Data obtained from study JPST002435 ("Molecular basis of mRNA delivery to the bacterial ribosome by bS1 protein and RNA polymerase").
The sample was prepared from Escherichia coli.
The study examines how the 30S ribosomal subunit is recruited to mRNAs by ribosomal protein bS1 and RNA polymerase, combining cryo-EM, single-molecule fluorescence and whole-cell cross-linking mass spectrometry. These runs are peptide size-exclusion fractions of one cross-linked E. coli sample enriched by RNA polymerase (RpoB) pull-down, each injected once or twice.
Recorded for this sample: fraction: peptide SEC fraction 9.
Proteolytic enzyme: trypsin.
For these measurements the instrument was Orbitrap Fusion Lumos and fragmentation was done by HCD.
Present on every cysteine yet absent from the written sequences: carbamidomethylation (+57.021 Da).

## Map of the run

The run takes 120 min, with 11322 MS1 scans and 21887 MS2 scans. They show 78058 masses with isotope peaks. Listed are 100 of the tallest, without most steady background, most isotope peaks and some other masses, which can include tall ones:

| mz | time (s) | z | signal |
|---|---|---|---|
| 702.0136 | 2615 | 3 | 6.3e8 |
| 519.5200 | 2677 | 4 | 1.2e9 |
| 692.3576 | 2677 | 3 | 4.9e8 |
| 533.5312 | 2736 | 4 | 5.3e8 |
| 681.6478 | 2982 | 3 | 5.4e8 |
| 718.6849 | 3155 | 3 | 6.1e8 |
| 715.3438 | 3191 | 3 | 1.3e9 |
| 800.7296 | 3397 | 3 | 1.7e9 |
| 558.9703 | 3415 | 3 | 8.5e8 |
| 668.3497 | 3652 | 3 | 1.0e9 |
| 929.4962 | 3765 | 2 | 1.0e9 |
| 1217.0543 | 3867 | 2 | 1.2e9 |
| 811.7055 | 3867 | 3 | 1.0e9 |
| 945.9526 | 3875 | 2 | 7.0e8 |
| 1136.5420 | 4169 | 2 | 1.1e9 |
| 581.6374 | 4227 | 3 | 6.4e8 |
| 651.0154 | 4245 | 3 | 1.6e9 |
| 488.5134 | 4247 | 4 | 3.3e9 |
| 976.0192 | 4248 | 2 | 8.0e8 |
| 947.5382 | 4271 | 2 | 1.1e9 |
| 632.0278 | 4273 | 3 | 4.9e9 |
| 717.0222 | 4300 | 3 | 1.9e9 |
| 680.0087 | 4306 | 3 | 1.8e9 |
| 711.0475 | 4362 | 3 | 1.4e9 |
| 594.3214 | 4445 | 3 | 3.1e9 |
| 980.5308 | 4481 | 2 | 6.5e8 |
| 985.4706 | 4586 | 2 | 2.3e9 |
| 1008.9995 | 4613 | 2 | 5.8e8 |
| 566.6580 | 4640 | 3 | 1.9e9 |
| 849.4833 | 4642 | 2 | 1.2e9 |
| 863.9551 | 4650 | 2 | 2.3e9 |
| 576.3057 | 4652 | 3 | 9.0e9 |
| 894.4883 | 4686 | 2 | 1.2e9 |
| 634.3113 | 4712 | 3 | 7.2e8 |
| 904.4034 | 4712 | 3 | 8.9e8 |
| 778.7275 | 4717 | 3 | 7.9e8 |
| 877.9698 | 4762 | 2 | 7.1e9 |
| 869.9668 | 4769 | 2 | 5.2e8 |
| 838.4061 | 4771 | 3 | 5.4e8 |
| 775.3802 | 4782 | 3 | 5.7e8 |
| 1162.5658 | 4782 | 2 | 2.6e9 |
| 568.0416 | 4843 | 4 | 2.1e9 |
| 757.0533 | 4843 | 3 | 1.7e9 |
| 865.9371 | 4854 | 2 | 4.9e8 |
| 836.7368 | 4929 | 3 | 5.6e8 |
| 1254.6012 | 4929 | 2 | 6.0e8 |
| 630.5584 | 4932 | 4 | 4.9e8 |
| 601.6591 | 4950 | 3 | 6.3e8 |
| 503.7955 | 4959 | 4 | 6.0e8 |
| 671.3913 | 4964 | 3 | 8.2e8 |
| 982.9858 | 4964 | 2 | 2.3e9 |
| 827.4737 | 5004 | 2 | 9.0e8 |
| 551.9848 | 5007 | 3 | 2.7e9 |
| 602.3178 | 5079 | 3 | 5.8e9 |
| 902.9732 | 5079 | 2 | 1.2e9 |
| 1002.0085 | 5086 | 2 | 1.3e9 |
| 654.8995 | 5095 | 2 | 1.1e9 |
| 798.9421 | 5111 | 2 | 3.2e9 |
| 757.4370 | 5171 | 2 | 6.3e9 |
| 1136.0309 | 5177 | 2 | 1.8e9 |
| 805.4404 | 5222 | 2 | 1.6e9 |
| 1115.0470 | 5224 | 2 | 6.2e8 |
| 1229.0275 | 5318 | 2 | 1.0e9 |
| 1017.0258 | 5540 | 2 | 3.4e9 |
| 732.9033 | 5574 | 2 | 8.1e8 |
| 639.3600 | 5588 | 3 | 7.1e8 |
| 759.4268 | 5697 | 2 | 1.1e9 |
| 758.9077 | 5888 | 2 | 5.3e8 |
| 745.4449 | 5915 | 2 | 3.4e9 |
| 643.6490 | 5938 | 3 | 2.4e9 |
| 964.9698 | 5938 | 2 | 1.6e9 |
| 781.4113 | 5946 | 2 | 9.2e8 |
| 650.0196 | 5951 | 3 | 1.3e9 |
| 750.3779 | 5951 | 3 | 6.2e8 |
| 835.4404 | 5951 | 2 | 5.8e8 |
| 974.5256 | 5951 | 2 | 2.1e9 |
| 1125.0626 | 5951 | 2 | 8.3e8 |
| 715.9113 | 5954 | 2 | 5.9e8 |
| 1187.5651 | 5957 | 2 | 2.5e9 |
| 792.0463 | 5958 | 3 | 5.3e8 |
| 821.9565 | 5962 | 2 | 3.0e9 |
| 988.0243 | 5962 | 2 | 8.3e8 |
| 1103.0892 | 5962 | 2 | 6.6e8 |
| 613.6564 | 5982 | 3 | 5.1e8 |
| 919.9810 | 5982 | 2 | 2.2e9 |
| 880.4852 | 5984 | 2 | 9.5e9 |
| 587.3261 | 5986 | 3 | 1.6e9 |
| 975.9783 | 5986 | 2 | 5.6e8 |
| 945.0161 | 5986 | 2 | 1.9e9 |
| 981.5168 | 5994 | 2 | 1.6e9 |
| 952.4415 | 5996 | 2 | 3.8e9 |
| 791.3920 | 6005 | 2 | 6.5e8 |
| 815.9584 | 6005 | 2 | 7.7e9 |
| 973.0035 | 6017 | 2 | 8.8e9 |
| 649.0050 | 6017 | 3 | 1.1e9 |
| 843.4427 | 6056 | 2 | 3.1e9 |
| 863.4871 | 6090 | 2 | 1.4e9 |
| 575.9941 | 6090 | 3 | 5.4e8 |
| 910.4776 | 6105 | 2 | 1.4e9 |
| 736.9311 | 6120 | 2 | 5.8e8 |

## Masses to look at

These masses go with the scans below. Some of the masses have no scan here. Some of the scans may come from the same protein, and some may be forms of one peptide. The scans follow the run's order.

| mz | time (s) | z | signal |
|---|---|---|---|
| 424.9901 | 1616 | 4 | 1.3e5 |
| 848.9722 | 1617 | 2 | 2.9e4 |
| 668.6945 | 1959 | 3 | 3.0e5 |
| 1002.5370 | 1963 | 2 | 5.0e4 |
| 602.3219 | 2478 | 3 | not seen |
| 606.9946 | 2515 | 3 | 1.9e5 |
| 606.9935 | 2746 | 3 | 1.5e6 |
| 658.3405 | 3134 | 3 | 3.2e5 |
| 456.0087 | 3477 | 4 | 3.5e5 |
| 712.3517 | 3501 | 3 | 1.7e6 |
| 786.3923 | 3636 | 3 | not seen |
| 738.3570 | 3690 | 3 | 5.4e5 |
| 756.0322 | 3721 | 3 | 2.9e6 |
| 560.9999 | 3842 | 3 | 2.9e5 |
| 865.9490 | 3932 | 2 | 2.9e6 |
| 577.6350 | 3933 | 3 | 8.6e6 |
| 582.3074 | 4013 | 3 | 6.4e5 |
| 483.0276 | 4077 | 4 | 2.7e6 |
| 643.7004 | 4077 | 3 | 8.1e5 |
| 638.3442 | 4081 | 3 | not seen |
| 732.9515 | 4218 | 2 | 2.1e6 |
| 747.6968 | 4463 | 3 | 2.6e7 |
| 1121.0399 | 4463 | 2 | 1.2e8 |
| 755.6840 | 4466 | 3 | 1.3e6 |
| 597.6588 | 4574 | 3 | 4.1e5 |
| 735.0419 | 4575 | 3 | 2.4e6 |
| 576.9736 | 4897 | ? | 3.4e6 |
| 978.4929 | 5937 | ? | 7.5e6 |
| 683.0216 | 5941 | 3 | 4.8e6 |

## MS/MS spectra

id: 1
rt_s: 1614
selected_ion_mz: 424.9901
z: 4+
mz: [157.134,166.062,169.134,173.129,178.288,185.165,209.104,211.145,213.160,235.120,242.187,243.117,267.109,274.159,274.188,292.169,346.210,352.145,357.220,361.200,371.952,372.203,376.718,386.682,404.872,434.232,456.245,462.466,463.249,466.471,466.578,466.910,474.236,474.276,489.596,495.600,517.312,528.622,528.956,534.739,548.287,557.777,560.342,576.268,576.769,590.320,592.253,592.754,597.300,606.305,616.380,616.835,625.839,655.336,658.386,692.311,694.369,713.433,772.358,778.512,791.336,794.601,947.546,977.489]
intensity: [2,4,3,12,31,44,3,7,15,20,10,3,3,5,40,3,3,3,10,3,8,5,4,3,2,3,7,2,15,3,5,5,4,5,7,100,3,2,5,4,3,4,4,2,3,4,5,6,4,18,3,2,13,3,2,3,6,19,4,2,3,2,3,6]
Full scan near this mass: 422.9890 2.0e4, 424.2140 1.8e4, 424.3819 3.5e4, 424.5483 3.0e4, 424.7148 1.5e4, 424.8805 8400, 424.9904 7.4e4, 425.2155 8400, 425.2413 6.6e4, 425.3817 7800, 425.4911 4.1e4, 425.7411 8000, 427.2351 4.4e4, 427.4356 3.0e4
Assignment: LVPHATMPHPVKDVR
P(correct): 99%
Close rivals: none close
Labelled peaks: {"495.600": "y13(3+)", "185.165": "a2", "274.188": "y2", "235.120": "internal-PH", "713.433": "y6", "213.160": "b2", "463.249": "y12(3+)", "625.839": "y11(2+)", "357.220": "y6(2+)", "371.952": "y13(4+)", "694.369": "y12(2+)", "372.203": "y13(4+) isotope", "474.276": "y8(2+)", "590.320": "y10(2+)", "209.104": "internal-HA", "517.312": "y4", "947.546": "y8", "616.380": "y5", "528.622": "y14(3+)", "616.835": "y11-H2O(2+)"}

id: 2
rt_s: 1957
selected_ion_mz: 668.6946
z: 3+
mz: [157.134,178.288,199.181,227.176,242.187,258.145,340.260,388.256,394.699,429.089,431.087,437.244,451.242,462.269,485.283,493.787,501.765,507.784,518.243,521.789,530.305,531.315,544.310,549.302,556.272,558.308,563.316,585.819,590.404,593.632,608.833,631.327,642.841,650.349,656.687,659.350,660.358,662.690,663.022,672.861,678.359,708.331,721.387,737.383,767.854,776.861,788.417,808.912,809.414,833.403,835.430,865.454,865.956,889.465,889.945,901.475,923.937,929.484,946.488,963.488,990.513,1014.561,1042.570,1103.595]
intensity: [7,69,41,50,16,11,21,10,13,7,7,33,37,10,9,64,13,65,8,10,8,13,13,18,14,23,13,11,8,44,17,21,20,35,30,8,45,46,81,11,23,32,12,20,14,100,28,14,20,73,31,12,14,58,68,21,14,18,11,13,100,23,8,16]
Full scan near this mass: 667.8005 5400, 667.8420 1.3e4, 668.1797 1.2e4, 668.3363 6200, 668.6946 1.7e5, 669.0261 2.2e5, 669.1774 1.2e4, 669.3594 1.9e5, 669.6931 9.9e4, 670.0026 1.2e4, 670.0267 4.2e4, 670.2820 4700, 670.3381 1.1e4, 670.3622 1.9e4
Assignment: SGTRKEELLTTQEE(me)LQK
P(correct): 90%
Close rivals: none close
Labelled peaks: {"990.513": "y8", "663.022": "parent-NH3(3+)", "507.784": "b9(2+)", "889.465": "y7", "227.176": "internal-LL", "662.690": "parent-H2O(3+)", "660.358": "y5", "199.181": "internal-LL-CO", "451.242": "b8(2+)", "788.417": "y6", "1014.561": "b9", "558.308": "b10(2+)", "901.475": "b8", "809.414": "b14(2+) isotope", "737.383": "b13(2+)", "929.484": "b16(2+)", "549.302": "b10-H2O(2+)", "608.833": "b11(2+)", "1103.595": "y9", "865.956": "b15(2+) isotope", "808.912": "b14(2+)", "531.315": "y4", "394.699": "b7(2+)", "865.454": "b15(2+)", "672.861": "b12(2+)", "258.145": "y2-NH3", "388.256": "y3", "659.350": "b6", "530.305": "b5"}

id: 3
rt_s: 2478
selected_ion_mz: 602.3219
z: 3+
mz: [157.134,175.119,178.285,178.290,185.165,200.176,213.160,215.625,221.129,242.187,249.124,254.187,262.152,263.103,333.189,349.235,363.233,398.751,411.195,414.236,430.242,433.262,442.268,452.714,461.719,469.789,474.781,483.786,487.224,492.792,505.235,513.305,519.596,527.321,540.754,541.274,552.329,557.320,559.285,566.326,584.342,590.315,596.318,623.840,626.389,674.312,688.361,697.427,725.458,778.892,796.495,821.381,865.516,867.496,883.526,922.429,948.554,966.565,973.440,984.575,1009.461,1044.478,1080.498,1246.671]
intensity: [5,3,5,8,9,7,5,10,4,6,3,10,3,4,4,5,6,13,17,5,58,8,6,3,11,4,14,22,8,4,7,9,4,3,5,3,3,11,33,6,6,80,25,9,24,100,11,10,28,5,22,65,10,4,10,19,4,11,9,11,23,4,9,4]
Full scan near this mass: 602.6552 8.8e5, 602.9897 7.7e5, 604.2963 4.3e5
Assignment: LVKGEVVASTFDEPASR
P(correct): 99%
Close rivals: none close
Labelled peaks: {"674.312": "y6", "821.381": "y7", "430.242": "y4", "559.285": "y5", "725.458": "b7", "596.318": "parent-H2O(3+)", "626.389": "b6", "1009.461": "y9", "483.786": "b10-H2O(2+)", "796.495": "b8", "922.429": "y8", "411.195": "y7(2+)", "398.751": "b8(2+)", "557.320": "b11-H2O(2+)", "966.565": "b10-H2O", "984.575": "b10", "461.719": "y8(2+)", "688.361": "b13(2+)", "865.516": "b9-H2O", "215.625": "y4(2+)", "883.526": "b9", "623.840": "b12(2+)", "185.165": "a2", "1080.498": "y10", "433.262": "b9-H2O(2+)", "505.235": "y9(2+)", "566.326": "b11(2+)", "442.268": "b9(2+)", "363.233": "b7(2+)", "414.236": "internal-VKGE", "540.754": "y10(2+)", "213.160": "b2", "333.189": "y3", "263.103": "internal-FD", "221.129": "internal-TF-CO", "492.792": "b10(2+)", "1246.671": "b12", "452.714": "y8-H2O(2+)", "175.119": "y1", "262.152": "y2", "527.321": "b5", "541.274": "y5-H2O", "249.124": "internal-TF"}

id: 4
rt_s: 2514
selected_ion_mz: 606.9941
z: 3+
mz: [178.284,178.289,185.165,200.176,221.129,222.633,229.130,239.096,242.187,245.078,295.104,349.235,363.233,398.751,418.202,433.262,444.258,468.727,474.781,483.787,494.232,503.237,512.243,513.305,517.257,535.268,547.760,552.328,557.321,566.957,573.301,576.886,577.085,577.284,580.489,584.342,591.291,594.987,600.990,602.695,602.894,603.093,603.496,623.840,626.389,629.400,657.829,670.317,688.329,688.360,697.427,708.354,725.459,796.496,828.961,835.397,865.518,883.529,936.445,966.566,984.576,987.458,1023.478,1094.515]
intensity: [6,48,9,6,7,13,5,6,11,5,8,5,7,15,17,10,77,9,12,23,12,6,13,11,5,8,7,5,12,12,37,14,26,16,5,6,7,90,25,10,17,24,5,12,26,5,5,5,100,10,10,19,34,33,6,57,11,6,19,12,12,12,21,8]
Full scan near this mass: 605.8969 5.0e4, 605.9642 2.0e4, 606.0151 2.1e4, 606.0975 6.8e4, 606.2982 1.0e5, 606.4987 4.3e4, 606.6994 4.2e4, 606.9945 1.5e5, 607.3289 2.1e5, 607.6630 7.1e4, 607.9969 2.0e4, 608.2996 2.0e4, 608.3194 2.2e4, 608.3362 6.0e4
Compared with scan 3, this peptide measures about 14.02 Da heavier. The peaks in common include scan 3's b7, b7(2+), b8, b8(2+), b9, b10, b12(2+) and b13(2+). Moved by the same mass, divided by the ion's charge: scan 3's y4 to 444.258, y4(2+) to 222.633, y5 to 573.301, y6 to 688.329, y7 to 835.397.
Assignment: LVKGEVVASTFDEPASR(me)
P(correct): 85%
Close rivals: none close
Labelled peaks: {"688.329": "y6", "444.258": "y4", "835.397": "y7", "573.301": "y5", "725.459": "b7", "796.496": "b8", "626.389": "b6", "600.990": "parent-H2O(3+)", "483.787": "b10-H2O(2+)", "1023.478": "y9", "936.445": "y8", "418.202": "y7(2+)", "398.751": "b8(2+)", "512.243": "y9(2+)", "222.633": "y4(2+)", "984.576": "b10", "557.321": "b11-H2O(2+)", "966.566": "b10-H2O", "623.840": "b12(2+)", "865.518": "b9-H2O", "433.262": "b9-H2O(2+)", "688.360": "b13(2+)", "468.727": "y8(2+)", "185.165": "a2", "1094.515": "y10", "363.233": "b7(2+)", "547.760": "y10(2+)", "883.529": "b9", "503.237": "y9-H2O(2+)", "245.078": "internal-DE", "670.317": "y6-H2O"}

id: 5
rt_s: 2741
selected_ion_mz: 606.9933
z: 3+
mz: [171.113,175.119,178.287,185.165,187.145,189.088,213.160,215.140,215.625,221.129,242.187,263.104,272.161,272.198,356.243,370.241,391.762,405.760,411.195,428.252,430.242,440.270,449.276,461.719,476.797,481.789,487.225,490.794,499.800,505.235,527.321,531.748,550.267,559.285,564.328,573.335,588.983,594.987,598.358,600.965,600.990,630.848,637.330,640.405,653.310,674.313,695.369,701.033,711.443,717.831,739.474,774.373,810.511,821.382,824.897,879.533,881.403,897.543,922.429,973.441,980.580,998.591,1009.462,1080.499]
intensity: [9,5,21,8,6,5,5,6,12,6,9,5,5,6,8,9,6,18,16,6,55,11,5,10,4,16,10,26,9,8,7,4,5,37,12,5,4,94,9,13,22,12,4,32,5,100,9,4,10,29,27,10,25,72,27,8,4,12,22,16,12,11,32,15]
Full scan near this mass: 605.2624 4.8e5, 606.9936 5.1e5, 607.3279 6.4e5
Compared with scan 3, this peptide measures about 14.01 Da heavier. Shared peaks include that scan's y6, y7, y7(2+), y8, y8(2+), y9, y9(2+) and y10. Moved by the same mass, divided by the ion's charge: that scan's b6 to 640.405, b7 to 739.474, b7(2+) to 370.241, b8 to 810.511, b8(2+) to 405.760.
Assignment: LVKGE(me)VVASTFDEPASR
P(correct): 70%
Close rivals: LVK(me)GEVVASTFDEPASR 15%
The peaks do not settle the modification site.
Labelled peaks (top candidate): {"674.313": "y6", "821.382": "y7", "430.242": "y4", "559.285": "y5", "1009.462": "y9", "640.405": "b6", "739.474": "b7", "490.794": "b10-H2O(2+)", "810.511": "b8", "922.429": "y8", "600.990": "parent-H2O(3+)", "405.760": "b8(2+)", "411.195": "y7(2+)", "1080.499": "y10", "564.328": "b11-H2O(2+)", "897.543": "b9", "980.580": "b10-H2O", "215.625": "y4(2+)", "630.848": "b12(2+)", "998.591": "b10", "440.270": "b9-H2O(2+)", "461.719": "y8(2+)", "370.241": "b7(2+)", "171.113": "internal-VA", "499.800": "b10(2+)", "695.369": "b13(2+)", "185.165": "a2", "505.235": "y9(2+)", "879.533": "b9-H2O", "428.252": "internal-VKGE(me)", "213.160": "b2", "175.119": "y1", "573.335": "b11(2+)", "263.104": "internal-FD", "449.276": "b9(2+)", "189.088": "internal-ST", "531.748": "y10-H2O(2+)"}

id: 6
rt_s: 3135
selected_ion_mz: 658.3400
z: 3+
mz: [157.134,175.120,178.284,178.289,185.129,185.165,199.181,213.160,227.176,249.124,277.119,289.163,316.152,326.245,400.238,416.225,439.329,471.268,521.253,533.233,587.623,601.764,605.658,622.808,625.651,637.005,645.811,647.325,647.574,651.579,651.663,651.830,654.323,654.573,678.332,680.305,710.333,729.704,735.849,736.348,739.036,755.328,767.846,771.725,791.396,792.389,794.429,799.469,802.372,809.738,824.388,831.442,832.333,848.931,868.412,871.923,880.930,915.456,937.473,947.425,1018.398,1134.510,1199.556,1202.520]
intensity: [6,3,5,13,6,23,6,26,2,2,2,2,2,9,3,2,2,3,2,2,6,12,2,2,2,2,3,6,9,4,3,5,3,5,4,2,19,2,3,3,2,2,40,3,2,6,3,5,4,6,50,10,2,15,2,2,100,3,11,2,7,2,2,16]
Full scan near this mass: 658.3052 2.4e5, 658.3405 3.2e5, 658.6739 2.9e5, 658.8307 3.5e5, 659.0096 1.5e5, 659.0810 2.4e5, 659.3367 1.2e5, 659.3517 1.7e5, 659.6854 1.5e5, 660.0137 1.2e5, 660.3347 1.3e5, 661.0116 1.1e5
Assignment: VLLIDERPEEVTEM(ox)QR
P(correct): 99%
Close rivals: none close
Labelled peaks: {"880.930": "y14(2+)", "824.388": "y13(2+)", "767.846": "y12(2+)", "213.160": "b2", "185.165": "a2", "710.333": "y11(2+)", "848.931": "y14-CH4SO(2+)", "937.473": "y15(2+)", "326.245": "b3", "199.181": "internal-LL-CO", "792.389": "y13-CH4SO(2+)", "587.623": "y14(3+)", "678.332": "y11-CH4SO(2+)", "736.348": "y12-CH4SO(2+) isotope", "645.811": "y10(2+)", "175.120": "y1", "735.849": "y12-CH4SO(2+)", "439.329": "b4", "227.176": "internal-LL", "680.305": "y5", "1134.510": "y9", "871.923": "y14-H2O(2+)", "637.005": "parent-CH4SO(3+)"}

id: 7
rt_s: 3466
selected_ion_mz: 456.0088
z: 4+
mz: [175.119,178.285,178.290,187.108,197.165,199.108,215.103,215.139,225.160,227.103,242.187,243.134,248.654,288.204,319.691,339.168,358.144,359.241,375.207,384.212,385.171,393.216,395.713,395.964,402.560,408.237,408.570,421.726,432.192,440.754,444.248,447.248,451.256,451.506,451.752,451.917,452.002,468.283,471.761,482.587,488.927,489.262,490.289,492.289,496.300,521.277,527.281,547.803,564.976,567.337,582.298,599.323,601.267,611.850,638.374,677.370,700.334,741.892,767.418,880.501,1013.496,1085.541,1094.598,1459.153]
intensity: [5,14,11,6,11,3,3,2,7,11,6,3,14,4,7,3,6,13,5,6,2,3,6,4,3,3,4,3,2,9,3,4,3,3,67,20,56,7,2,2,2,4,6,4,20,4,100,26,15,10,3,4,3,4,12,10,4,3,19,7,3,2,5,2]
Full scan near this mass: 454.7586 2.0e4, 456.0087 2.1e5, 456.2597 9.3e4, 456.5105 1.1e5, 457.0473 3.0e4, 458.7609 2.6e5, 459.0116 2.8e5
Assignment: KLPEMKDVIEAAHALR
P(correct): 99%
Close rivals: none close
Labelled peaks: {"527.281": "y14(3+)", "451.752": "parent-NH3(4+)", "452.002": "parent-NH3(4+) isotope", "547.803": "y10(2+)", "496.300": "y4", "451.917": "y12(3+)", "767.418": "y7", "564.976": "y15(3+)", "248.654": "y4(2+)", "359.241": "y3", "638.374": "y6", "227.103": "internal-PE", "567.337": "y5", "677.370": "y12(2+)", "440.754": "y8(2+)", "880.501": "y8", "468.283": "b4", "225.160": "b2-NH3", "319.691": "y6(2+)", "384.212": "y7(2+)", "358.144": "internal-PEM", "490.289": "y9(2+)", "242.187": "b2", "395.713": "y14(4+)", "187.108": "internal-DV-CO", "375.207": "y7-H2O(2+)", "1094.598": "y10", "175.119": "y1", "611.850": "y11(2+)", "395.964": "y14(4+) isotope", "288.204": "y2", "408.570": "y11(3+) isotope", "599.323": "b5", "700.334": "internal-PEMKDV", "741.892": "y13(2+)", "582.298": "b5-NH3", "421.726": "b7(2+)", "601.267": "internal-PEMKD", "199.108": "internal-PE-CO", "408.237": "y11(3+)", "215.103": "internal-DV", "243.134": "internal-IE", "451.256": "b4-NH3", "451.506": "parent-H2O(4+)", "215.139": "internal-IE-CO"}

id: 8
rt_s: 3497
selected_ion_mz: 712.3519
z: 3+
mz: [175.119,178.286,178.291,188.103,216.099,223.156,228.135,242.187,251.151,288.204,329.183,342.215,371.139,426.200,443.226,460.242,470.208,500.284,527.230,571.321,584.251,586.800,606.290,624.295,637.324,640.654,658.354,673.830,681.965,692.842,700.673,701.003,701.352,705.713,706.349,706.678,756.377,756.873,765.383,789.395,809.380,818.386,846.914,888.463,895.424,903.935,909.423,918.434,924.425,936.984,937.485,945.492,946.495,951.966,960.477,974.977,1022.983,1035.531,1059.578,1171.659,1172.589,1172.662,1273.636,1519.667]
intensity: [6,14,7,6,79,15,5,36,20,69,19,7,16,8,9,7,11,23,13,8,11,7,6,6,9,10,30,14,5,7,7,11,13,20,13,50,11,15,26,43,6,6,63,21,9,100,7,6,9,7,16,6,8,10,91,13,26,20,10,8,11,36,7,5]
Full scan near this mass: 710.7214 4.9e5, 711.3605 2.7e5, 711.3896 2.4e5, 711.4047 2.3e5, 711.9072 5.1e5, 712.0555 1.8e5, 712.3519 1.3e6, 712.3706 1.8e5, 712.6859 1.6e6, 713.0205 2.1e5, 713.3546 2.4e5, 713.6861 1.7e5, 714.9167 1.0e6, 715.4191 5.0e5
Assignment: TNLNYQQTHFVMSAPDIR
P(correct): 99%
Close rivals: none close
Labelled peaks: {"903.935": "y15(2+)", "960.477": "y16(2+)", "216.099": "b2", "288.204": "y2", "846.914": "y14(2+)", "706.678": "parent-NH3(3+)", "789.395": "y7", "658.354": "y6", "765.383": "y13(2+)", "500.284": "y4", "888.463": "y8", "1035.531": "y9", "329.183": "b3", "756.873": "y13-NH3(2+)", "673.830": "b11(2+)", "706.349": "parent-H2O(3+)", "701.352": "y12(2+)", "1172.589": "y10", "756.377": "y13-H2O(2+)", "951.966": "y16-NH3(2+)", "640.654": "y16(3+)", "637.324": "y11(2+)", "895.424": "y15-NH3(2+)", "443.226": "b4", "924.425": "b16(2+)", "571.321": "y5", "426.200": "b4-NH3", "1273.636": "y11", "692.842": "y12-NH3(2+)", "586.800": "y10(2+)", "606.290": "b5", "818.386": "b14(2+)", "188.103": "a2", "809.380": "b14-H2O(2+)", "624.295": "b10(2+)", "175.119": "y1", "228.135": "internal-NL"}

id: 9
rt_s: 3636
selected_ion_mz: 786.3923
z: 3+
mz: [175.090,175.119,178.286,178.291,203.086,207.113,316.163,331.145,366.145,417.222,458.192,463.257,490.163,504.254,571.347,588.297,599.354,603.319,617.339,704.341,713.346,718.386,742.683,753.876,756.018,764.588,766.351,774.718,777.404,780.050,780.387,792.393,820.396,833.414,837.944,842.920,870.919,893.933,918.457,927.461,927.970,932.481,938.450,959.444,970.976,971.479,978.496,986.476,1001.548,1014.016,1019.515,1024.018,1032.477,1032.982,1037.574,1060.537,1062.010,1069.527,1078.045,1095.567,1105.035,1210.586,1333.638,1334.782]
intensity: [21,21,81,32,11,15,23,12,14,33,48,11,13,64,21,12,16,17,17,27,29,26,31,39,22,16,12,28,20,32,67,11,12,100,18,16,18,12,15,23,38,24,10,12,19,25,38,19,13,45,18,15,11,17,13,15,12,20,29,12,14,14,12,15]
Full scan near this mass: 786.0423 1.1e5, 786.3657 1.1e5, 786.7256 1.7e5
Assignment: AMQATGITHLADQSVDTLSGGQR
P(correct): 99%
Close rivals: none close
Labelled peaks: {"833.414": "y8", "780.387": "parent-H2O(3+)", "504.254": "y5", "1014.016": "y20(2+)", "753.876": "b15-H2O(2+)", "927.970": "y18(2+)", "978.496": "y19(2+)", "417.222": "y4", "1078.045": "y21(2+)", "713.346": "b14(2+)", "704.341": "b14-H2O(2+)", "718.386": "y7", "971.479": "b19(2+) isotope", "932.481": "y9", "927.461": "b18(2+)", "175.119": "y1", "175.090": "a2", "1069.527": "y21-NH3(2+)", "970.976": "b19(2+)", "870.919": "b17(2+)", "1019.515": "y10", "617.339": "y6", "842.920": "y16(2+)", "918.457": "b18-H2O(2+)", "1210.586": "b12", "820.396": "b16(2+)", "331.145": "b3", "1333.638": "y13", "1095.567": "b11", "792.393": "y15(2+)", "203.086": "b2"}

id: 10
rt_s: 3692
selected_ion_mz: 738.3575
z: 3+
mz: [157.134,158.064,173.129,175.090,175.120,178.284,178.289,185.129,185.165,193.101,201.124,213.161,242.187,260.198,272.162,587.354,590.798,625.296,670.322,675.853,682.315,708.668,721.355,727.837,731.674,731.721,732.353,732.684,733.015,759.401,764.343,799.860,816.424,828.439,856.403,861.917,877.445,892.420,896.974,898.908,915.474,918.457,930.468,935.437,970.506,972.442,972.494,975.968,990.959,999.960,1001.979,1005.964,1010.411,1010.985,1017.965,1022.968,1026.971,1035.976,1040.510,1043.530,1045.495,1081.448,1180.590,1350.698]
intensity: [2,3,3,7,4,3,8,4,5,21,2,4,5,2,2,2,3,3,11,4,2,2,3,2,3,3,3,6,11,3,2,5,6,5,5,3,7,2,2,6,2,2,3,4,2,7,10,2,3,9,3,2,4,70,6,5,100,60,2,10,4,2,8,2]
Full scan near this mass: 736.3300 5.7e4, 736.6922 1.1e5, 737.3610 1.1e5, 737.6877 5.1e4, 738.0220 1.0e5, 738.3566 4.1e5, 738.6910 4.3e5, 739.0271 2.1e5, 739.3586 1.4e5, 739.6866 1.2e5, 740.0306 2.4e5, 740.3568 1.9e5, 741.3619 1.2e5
Assignment: KQTSLN(deam)GFYQDNGGDADLLR
P(correct): 80%
Close rivals: KQ(deam)TSLNGFYQDNGGDADLLR 5%
The peaks do not settle the modification site.
Labelled peaks (top candidate): {"733.015": "parent-NH3(3+) isotope", "877.445": "b8", "732.684": "parent-NH3(3+)", "816.424": "y8", "1045.495": "y10", "175.120": "y1", "732.353": "parent-H2O(3+)", "930.468": "y9", "759.401": "y7", "1040.510": "b9", "587.354": "y5", "727.837": "b13(2+)"}

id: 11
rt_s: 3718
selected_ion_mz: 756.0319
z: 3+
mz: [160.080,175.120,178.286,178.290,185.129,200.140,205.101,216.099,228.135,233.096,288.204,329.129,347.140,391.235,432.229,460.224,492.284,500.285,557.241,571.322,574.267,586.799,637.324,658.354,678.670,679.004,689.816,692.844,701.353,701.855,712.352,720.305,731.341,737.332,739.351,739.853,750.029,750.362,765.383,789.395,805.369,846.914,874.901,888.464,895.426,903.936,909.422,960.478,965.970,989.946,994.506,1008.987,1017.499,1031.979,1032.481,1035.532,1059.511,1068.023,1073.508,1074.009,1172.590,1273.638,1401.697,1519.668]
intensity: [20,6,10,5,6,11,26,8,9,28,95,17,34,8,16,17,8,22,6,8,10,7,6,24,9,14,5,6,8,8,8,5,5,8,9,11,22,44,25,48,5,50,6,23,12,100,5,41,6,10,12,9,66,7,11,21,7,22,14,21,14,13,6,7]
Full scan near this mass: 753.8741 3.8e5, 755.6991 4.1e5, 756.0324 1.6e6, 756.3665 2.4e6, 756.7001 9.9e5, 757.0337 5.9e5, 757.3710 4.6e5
Compared with scan 8, the neutral mass is about 131.04 Da heavier. Recurring here: that scan's y10(2+), y11, y11(2+), y12(2+), y13(2+), y14(2+), y15(2+) and y16(2+). Shifted by that mass, divided by the ion's charge: scan 8's b2 to 347.140 (b3 here), b3 to 460.224 (b4 here), b4 to 574.267 (b5 here), b5 to 737.332 (b6 here), b10(2+) to 689.816 (b11(2+) here).
Assignment: MTNLNYQQTHFVMSAPDIR
P(correct): 99%
Close rivals: none close
Labelled peaks: {"903.936": "y15(2+)", "288.204": "y2", "1017.499": "y17(2+)", "846.914": "y14(2+)", "789.395": "y7", "750.362": "parent-NH3(3+)", "960.478": "y16(2+)", "347.140": "b3", "233.096": "b2", "205.101": "a2", "765.383": "y13(2+)", "658.354": "y6", "888.464": "y8", "500.285": "y4", "1068.023": "y18(2+)", "750.029": "parent-H2O(3+)", "1035.532": "y9", "329.129": "b3-H2O", "460.224": "b4", "432.229": "a4", "679.004": "y17(3+) isotope", "1172.590": "y10", "1273.638": "y11", "895.426": "y15-NH3(2+)", "200.140": "internal-NL-CO", "739.853": "b12(2+) isotope", "574.267": "b5", "989.946": "b17(2+)", "739.351": "b12(2+)", "1008.987": "y17-NH3(2+)", "228.135": "internal-NL", "678.670": "y17(3+)", "216.099": "internal-TN", "701.855": "y12(2+) isotope", "571.322": "y5", "712.352": "y18(3+)", "737.332": "b6", "701.353": "y12(2+)", "586.799": "y10(2+)", "1059.511": "y18-NH3(2+)", "1401.697": "y12", "557.241": "b5-NH3", "692.844": "y12-NH3(2+)", "175.120": "y1", "637.324": "y11(2+)", "874.901": "b15-H2O(2+)", "689.816": "b11(2+)", "720.305": "b6-NH3"}

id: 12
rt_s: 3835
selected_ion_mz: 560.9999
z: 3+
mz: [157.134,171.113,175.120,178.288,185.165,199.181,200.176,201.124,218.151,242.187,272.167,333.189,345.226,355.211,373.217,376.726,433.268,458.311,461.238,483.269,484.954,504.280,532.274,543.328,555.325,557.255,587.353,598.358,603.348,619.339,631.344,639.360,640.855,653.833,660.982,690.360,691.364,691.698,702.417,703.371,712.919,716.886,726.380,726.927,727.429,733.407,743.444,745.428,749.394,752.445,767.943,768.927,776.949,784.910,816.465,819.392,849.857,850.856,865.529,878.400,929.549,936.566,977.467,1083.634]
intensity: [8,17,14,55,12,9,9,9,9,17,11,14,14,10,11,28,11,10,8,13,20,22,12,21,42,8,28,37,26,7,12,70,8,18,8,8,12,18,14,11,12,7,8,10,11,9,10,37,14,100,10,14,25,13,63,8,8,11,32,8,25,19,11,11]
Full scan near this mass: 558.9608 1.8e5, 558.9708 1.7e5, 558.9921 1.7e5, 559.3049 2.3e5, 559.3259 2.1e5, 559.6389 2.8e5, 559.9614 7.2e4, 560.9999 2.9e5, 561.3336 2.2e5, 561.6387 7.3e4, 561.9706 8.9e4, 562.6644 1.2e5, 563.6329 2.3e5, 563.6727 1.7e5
Assignment: KQDIIFAILK(fo)QHAK
P(correct): 90%
Close rivals: none close
Labelled peaks: {"752.445": "y6", "639.360": "y5", "816.465": "b7", "555.325": "parent-NH3(3+)", "598.358": "b5", "745.428": "b6", "865.529": "y7", "376.726": "y6(2+)", "776.949": "y13(2+)", "929.549": "b8", "936.566": "y8", "483.269": "y4", "712.919": "y12(2+)", "433.268": "y7(2+)", "373.217": "b6(2+)", "1083.634": "y9", "767.943": "b13(2+)", "355.211": "y3", "201.124": "y2-NH3", "218.151": "y2"}

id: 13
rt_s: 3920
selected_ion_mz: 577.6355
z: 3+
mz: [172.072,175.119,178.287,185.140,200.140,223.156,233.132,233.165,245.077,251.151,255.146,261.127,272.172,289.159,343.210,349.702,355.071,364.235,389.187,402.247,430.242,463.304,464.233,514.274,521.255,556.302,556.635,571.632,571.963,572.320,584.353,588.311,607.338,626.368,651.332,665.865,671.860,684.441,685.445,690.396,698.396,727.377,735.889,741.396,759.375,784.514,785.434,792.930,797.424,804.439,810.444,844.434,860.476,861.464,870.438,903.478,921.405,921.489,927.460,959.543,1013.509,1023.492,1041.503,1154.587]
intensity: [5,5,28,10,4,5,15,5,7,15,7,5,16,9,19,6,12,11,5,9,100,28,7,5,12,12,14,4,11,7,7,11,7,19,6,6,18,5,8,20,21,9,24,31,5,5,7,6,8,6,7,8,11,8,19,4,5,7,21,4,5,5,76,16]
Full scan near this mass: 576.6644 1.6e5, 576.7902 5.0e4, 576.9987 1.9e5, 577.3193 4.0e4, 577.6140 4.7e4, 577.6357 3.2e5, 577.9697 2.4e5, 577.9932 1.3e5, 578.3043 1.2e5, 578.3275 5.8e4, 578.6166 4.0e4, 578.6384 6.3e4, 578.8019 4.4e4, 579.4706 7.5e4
Assignment: HLIVYDEGNLFSAPR
P(correct): 99%
Close rivals: none close
Labelled peaks: {"430.242": "y4", "1041.503": "b9", "741.396": "b6", "463.304": "b4", "927.460": "b8", "690.396": "y6", "870.438": "b7", "343.210": "y3", "626.368": "b5", "272.172": "y2", "1154.587": "b10", "251.151": "b2", "521.255": "b9(2+)", "571.963": "parent-NH3(3+)", "364.235": "b3", "289.159": "y5(2+)", "797.424": "y14(2+)", "861.464": "y8", "844.434": "y8-NH3", "255.146": "y2-NH3", "464.233": "b8(2+)", "245.077": "internal-DE", "804.439": "y7", "651.332": "b11(2+)", "175.119": "y1", "1023.492": "b9-H2O", "172.072": "internal-GN", "1013.509": "a9", "223.156": "a2", "571.632": "parent-H2O(3+)"}

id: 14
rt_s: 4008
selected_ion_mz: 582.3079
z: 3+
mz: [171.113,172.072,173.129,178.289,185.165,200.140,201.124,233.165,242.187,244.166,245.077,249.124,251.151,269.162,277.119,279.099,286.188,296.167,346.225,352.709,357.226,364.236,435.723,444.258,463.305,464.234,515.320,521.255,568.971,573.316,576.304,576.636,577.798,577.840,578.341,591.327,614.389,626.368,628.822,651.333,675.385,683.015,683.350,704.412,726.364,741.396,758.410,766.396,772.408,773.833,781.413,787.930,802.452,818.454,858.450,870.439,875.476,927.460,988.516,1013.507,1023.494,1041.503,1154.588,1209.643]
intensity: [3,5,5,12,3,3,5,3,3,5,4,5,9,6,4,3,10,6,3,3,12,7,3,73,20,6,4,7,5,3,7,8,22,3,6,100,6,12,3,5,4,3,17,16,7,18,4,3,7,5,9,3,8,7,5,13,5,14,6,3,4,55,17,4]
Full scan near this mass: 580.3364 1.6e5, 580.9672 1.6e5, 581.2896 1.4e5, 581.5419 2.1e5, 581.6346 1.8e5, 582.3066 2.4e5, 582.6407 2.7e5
Relative to scan 13, this peptide measures about 14.02 Da heavier. Recurring here: scan 13's b6, b7, b8, b8(2+), b9, b9(2+), b10 and b11(2+). Shifted by that mass, divided by the ion's charge: scan 13's y2 to 286.188, y3 to 357.226, y4 to 444.258, y5(2+) to 296.167, y6 to 704.412.
Assignment: HLIVYDEGNLFSAPR(me)
P(correct): 90%
Close rivals: none close
Labelled peaks: {"591.327": "y5", "444.258": "y4", "1041.503": "b9", "577.798": "b10(2+)", "463.305": "b4", "741.396": "b6", "1154.588": "b10", "704.412": "y6", "927.460": "b8", "870.439": "b7", "357.226": "y3", "626.368": "b5", "286.188": "y2", "251.151": "b2", "576.636": "parent-NH3(3+)", "521.255": "b9(2+)", "576.304": "parent-H2O(3+)", "818.454": "y7", "364.236": "b3", "464.234": "b8(2+)", "296.167": "y5(2+)", "269.162": "y2-NH3", "858.450": "y8-NH3", "172.072": "internal-GN", "875.476": "y8", "651.333": "b11(2+)", "1023.494": "b9-H2O", "245.077": "internal-DE", "435.723": "b7(2+)", "279.099": "internal-YD", "346.225": "b3-H2O", "1013.507": "a9", "573.316": "y5-H2O", "352.709": "y6(2+)"}

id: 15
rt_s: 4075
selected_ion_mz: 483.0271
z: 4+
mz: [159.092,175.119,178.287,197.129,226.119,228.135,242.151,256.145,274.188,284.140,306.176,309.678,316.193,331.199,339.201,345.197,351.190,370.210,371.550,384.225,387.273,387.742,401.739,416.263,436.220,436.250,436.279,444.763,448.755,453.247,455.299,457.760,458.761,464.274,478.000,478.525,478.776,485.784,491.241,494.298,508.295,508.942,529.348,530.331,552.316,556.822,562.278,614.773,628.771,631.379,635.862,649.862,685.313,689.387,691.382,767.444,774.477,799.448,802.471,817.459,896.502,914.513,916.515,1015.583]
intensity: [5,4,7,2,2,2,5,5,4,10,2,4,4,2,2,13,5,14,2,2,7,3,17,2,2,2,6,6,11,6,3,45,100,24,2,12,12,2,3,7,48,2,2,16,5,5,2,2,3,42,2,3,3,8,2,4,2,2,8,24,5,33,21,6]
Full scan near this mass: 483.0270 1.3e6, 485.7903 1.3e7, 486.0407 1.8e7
Assignment: RGHIPGALNVPWTE(me)LVR
P(correct): 90%
Close rivals: none close
Labelled peaks: {"458.761": "b9(2+)", "508.295": "b10(2+)", "457.760": "y7(2+)", "631.379": "y5", "914.513": "y7", "464.274": "b4", "817.459": "y6", "916.515": "b9", "401.739": "b8(2+)", "530.331": "y4", "345.197": "b7(2+)", "478.525": "parent-H2O(4+)", "478.776": "parent-NH3(4+)", "448.755": "y7-H2O(2+)", "284.140": "internal-PW", "802.471": "b8", "689.387": "b7", "387.273": "y3", "453.247": "internal-PGALN", "436.279": "a4", "1015.583": "b10", "896.502": "y7-H2O", "351.190": "b3", "159.092": "immonium W", "242.151": "internal-GAL", "256.145": "internal-PW-CO", "552.316": "internal-PGALNV", "556.822": "b11(2+)", "316.193": "y5(2+)", "175.119": "y1", "274.188": "y2", "309.678": "b6(2+)", "649.862": "b12(2+)", "799.448": "y6-H2O", "226.119": "internal-PGA", "306.176": "b9(3+)", "691.382": "b13-H2O(2+)", "228.135": "internal-LN", "371.550": "b11(3+)", "197.129": "internal-VP", "774.477": "a8", "339.201": "b10(3+)"}

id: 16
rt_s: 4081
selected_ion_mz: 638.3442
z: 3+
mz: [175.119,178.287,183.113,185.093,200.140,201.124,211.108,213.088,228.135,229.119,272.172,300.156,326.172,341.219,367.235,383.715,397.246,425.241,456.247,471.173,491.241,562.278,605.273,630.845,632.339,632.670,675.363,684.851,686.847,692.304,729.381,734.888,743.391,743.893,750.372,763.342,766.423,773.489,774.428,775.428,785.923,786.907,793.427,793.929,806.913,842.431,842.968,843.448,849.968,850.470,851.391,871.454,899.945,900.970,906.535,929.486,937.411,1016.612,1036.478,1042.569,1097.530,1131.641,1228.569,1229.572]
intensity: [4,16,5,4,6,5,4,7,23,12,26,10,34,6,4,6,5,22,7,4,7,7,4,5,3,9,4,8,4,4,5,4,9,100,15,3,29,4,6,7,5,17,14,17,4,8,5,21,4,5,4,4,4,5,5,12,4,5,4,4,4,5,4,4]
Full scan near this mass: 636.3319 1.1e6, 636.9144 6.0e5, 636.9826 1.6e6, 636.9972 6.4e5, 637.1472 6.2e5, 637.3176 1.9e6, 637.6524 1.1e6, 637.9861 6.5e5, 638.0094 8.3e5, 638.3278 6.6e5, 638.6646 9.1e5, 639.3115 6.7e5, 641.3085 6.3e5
Assignment: LNLSLDSQLYPQISGHK
P(correct): 90%
Close rivals: none close
Labelled peaks: {"766.423": "y7", "228.135": "b2", "843.448": "y15(2+)", "786.907": "y14(2+)", "929.486": "y8", "743.391": "b7", "632.670": "parent-NH3(3+)", "341.219": "b3", "383.715": "y7(2+)", "200.140": "a2", "1042.569": "y9", "686.847": "y12(2+)", "871.454": "b8", "211.108": "b2-NH3", "632.339": "parent-H2O(3+)"}

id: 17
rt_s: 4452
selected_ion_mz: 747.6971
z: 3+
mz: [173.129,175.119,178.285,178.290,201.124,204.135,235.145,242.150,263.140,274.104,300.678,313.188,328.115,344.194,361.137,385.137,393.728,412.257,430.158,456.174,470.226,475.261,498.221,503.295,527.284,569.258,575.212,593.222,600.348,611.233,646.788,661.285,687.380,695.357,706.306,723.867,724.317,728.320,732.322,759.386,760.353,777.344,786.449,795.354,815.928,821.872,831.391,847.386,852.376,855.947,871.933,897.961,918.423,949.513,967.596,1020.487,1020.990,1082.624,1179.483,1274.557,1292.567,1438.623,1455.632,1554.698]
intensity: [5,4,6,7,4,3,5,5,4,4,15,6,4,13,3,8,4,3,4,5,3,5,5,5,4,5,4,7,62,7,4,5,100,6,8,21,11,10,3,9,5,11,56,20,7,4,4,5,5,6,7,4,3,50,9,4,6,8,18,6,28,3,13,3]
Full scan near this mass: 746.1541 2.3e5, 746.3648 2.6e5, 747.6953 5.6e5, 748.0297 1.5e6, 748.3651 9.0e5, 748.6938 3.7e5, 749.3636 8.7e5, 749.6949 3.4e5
Assignment: SADSSYLAGPDDIYVSPSQIR
P(correct): 99%
Close rivals: none close
Labelled peaks: {"687.380": "y6", "600.348": "y5", "786.449": "y7", "949.513": "y8", "1292.567": "b13", "723.867": "y13(2+)", "795.354": "b8", "1179.483": "b12", "300.678": "y5(2+)", "1455.632": "b14", "344.194": "y6(2+)", "777.344": "b8-H2O", "724.317": "b7", "759.386": "y14(2+)", "385.137": "internal-GPDD", "706.306": "b7-H2O", "593.222": "b6-H2O", "815.928": "y15(2+)", "611.233": "b6", "695.357": "y12(2+)", "1274.557": "b13-H2O", "475.261": "y8(2+)", "235.145": "internal-YV-CO", "852.376": "b9", "242.150": "internal-QI", "503.295": "y4", "175.119": "y1", "328.115": "internal-PDD", "274.104": "b3", "393.728": "y7(2+)", "430.158": "b5-H2O", "263.140": "internal-YV", "361.137": "b4", "1554.698": "b15"}

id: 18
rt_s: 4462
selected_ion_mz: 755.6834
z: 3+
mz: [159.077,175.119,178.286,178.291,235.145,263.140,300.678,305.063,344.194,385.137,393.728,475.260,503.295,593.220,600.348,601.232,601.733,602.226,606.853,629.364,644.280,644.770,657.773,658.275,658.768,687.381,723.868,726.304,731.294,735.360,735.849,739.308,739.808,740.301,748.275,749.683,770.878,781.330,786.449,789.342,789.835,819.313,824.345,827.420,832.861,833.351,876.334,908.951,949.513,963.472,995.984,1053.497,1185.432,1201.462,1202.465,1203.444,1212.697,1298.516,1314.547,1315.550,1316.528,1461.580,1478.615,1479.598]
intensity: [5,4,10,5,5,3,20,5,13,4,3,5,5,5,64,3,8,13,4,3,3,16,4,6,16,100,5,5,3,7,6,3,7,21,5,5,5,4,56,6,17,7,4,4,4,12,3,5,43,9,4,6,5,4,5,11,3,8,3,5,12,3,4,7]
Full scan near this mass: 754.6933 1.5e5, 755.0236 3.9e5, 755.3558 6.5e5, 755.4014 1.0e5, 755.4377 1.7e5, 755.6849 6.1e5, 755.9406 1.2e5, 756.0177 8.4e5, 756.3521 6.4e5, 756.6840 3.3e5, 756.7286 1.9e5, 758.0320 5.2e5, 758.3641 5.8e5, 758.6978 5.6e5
Assignment: none found

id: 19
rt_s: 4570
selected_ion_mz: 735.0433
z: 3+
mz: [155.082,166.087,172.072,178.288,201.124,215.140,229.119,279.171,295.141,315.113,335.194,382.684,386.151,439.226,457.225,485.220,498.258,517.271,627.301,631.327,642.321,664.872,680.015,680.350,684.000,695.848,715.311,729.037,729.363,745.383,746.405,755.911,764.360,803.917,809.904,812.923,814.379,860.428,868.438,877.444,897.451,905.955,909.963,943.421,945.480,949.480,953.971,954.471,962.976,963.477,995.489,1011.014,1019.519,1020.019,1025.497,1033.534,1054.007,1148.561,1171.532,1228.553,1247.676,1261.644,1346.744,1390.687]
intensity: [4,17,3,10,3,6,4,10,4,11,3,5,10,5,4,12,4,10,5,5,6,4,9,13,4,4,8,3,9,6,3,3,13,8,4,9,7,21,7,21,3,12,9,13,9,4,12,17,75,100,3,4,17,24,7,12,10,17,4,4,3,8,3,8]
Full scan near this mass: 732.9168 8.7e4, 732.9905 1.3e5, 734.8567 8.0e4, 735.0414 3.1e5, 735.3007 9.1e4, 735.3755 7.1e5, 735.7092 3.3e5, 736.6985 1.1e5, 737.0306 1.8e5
Assignment: ELGVNQDKHLIVYDEGNLF
P(correct): 90%
Close rivals: none close
Labelled peaks: {"963.477": "b17(2+) isotope", "962.976": "b17(2+)", "1020.019": "b18(2+) isotope", "877.444": "b15(2+)", "166.087": "y1", "1019.519": "b18(2+)", "954.471": "b17-NH3(2+)", "905.955": "b16(2+)", "953.971": "b17-H2O(2+)", "279.171": "y2", "729.363": "parent-NH3(3+)", "812.923": "b14(2+)", "803.917": "b14-H2O(2+)", "868.438": "b15-H2O(2+)", "215.140": "a2", "1011.014": "b18-NH3(2+)", "664.872": "b12-H2O(2+)", "1346.744": "b12", "729.037": "parent-H2O(3+)", "1247.676": "b11", "746.405": "b13-H2O(2+)"}

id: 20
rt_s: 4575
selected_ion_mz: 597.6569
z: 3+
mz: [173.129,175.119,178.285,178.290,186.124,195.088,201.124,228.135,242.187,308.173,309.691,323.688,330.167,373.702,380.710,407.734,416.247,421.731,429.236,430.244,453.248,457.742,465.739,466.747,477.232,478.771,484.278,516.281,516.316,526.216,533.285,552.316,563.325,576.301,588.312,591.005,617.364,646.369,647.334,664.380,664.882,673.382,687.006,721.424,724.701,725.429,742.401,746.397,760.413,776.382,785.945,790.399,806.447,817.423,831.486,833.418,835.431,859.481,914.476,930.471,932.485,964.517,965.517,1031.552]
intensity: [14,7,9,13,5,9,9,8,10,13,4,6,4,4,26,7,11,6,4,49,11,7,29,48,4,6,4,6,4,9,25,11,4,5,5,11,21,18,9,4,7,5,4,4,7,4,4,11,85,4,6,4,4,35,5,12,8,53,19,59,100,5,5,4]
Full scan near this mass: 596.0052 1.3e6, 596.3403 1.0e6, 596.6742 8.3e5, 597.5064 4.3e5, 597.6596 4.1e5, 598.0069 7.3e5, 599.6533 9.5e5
Assignment: GHIPGALNVPW(diox)TELVR
P(correct): 90%
Close rivals: none close
Labelled peaks: {"932.485": "y7", "760.413": "b8", "859.481": "b9", "430.244": "b9(2+)", "466.747": "y7(2+)", "817.423": "y6-H2O", "380.710": "b8(2+)", "533.285": "b6", "617.364": "y5", "914.476": "y7-H2O", "646.369": "b7", "308.173": "b3", "453.248": "internal-PGALN", "552.316": "internal-PGALNV", "195.088": "b2", "835.431": "y6", "228.135": "internal-LN", "175.119": "y1", "457.742": "y7-H2O(2+)", "421.731": "b9-NH3(2+)", "516.281": "y8(2+)", "478.771": "b10(2+)", "323.688": "b7(2+)", "831.486": "a9", "1031.552": "y8", "742.401": "y13(2+)", "516.316": "y4"}

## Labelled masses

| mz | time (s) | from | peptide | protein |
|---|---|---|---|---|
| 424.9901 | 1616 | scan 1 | LVPHATMPHPVKDVR | rsmA |
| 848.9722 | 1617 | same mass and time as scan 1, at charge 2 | LVPHATMPHPVKDVR | rsmA |
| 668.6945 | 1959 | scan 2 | SGTRKEELLTTQEE(me)LQK | rho |
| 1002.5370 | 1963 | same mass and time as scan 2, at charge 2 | SGTRKEELLTTQEE(me)LQK | rho |
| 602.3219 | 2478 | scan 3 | LVKGEVVASTFDEPASR | rho |
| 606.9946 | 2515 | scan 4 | LVKGEVVASTFDEPASR(me) | rho |
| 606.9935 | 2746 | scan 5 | LVKGE(me)VVASTFDEPASR (site uncertain) | rho |
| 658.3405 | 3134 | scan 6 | VLLIDERPEEVTEM(ox)QR | rho |
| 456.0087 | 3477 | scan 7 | KLPEMKDVIEAAHALR | fruK |
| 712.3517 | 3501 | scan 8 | TNLNYQQTHFVMSAPDIR | engB |
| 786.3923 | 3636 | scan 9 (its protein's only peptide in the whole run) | AMQATGITHLADQSVDTLSGGQR | fepC (rests on one peptide) |
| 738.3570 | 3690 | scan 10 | KQTSLN(deam)GFYQDNGGDADLLR (site uncertain) | zapD |
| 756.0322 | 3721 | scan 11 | MTNLNYQQTHFVMSAPDIR | engB |
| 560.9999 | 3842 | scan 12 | KQDIIFAILK(fo)QHAK | rho |
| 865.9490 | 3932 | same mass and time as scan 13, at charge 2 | HLIVYDEGNLFSAPR | sseA |
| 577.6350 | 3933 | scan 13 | HLIVYDEGNLFSAPR | sseA |
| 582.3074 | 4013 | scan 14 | HLIVYDEGNLFSAPR(me) | sseA |
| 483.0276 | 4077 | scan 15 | RGHIPGALNVPWTE(me)LVR | sseA |
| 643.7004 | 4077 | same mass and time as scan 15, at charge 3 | RGHIPGALNVPWTE(me)LVR | sseA |
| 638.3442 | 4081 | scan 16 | LNLSLDSQLYPQISGHK | zapD |
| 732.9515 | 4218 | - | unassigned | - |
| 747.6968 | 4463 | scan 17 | SADSSYLAGPDDIYVSPSQIR | rho |
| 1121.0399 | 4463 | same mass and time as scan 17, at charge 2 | SADSSYLAGPDDIYVSPSQIR | rho |
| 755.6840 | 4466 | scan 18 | unassigned | - |
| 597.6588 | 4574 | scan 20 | GHIPGALNVPW(diox)TELVR | sseA |
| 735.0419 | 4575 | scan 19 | ELGVNQDKHLIVYDEGNLF | sseA |
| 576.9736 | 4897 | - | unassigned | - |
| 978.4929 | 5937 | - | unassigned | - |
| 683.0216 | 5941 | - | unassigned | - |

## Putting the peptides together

- Scans 2, 3, 4, 5, 6, 12 and 17: 5 peptides of Transcription termination factor Rho (rho, P0AG32). These scans cover residues 31-44, 67-87, 206-238 and 363-379 of its 419 residues.
- Scans 8 and 11: 2 peptides of Probable GTP-binding protein EngB (engB, Q8X8H0). These scans cover residues 1-19 of its 210 residues.
- Scans 10 and 16: 2 peptides of Cell division protein ZapD (zapD, Q8X988). These scans cover residues 183-219 of its 247 residues.
- Scans 13, 14, 15, 19 and 20: 4 peptides of 3-mercaptopyruvate sulfurtransferase (sseA, P58388). These scans cover residues 81-103 and 193-209 of its 281 residues.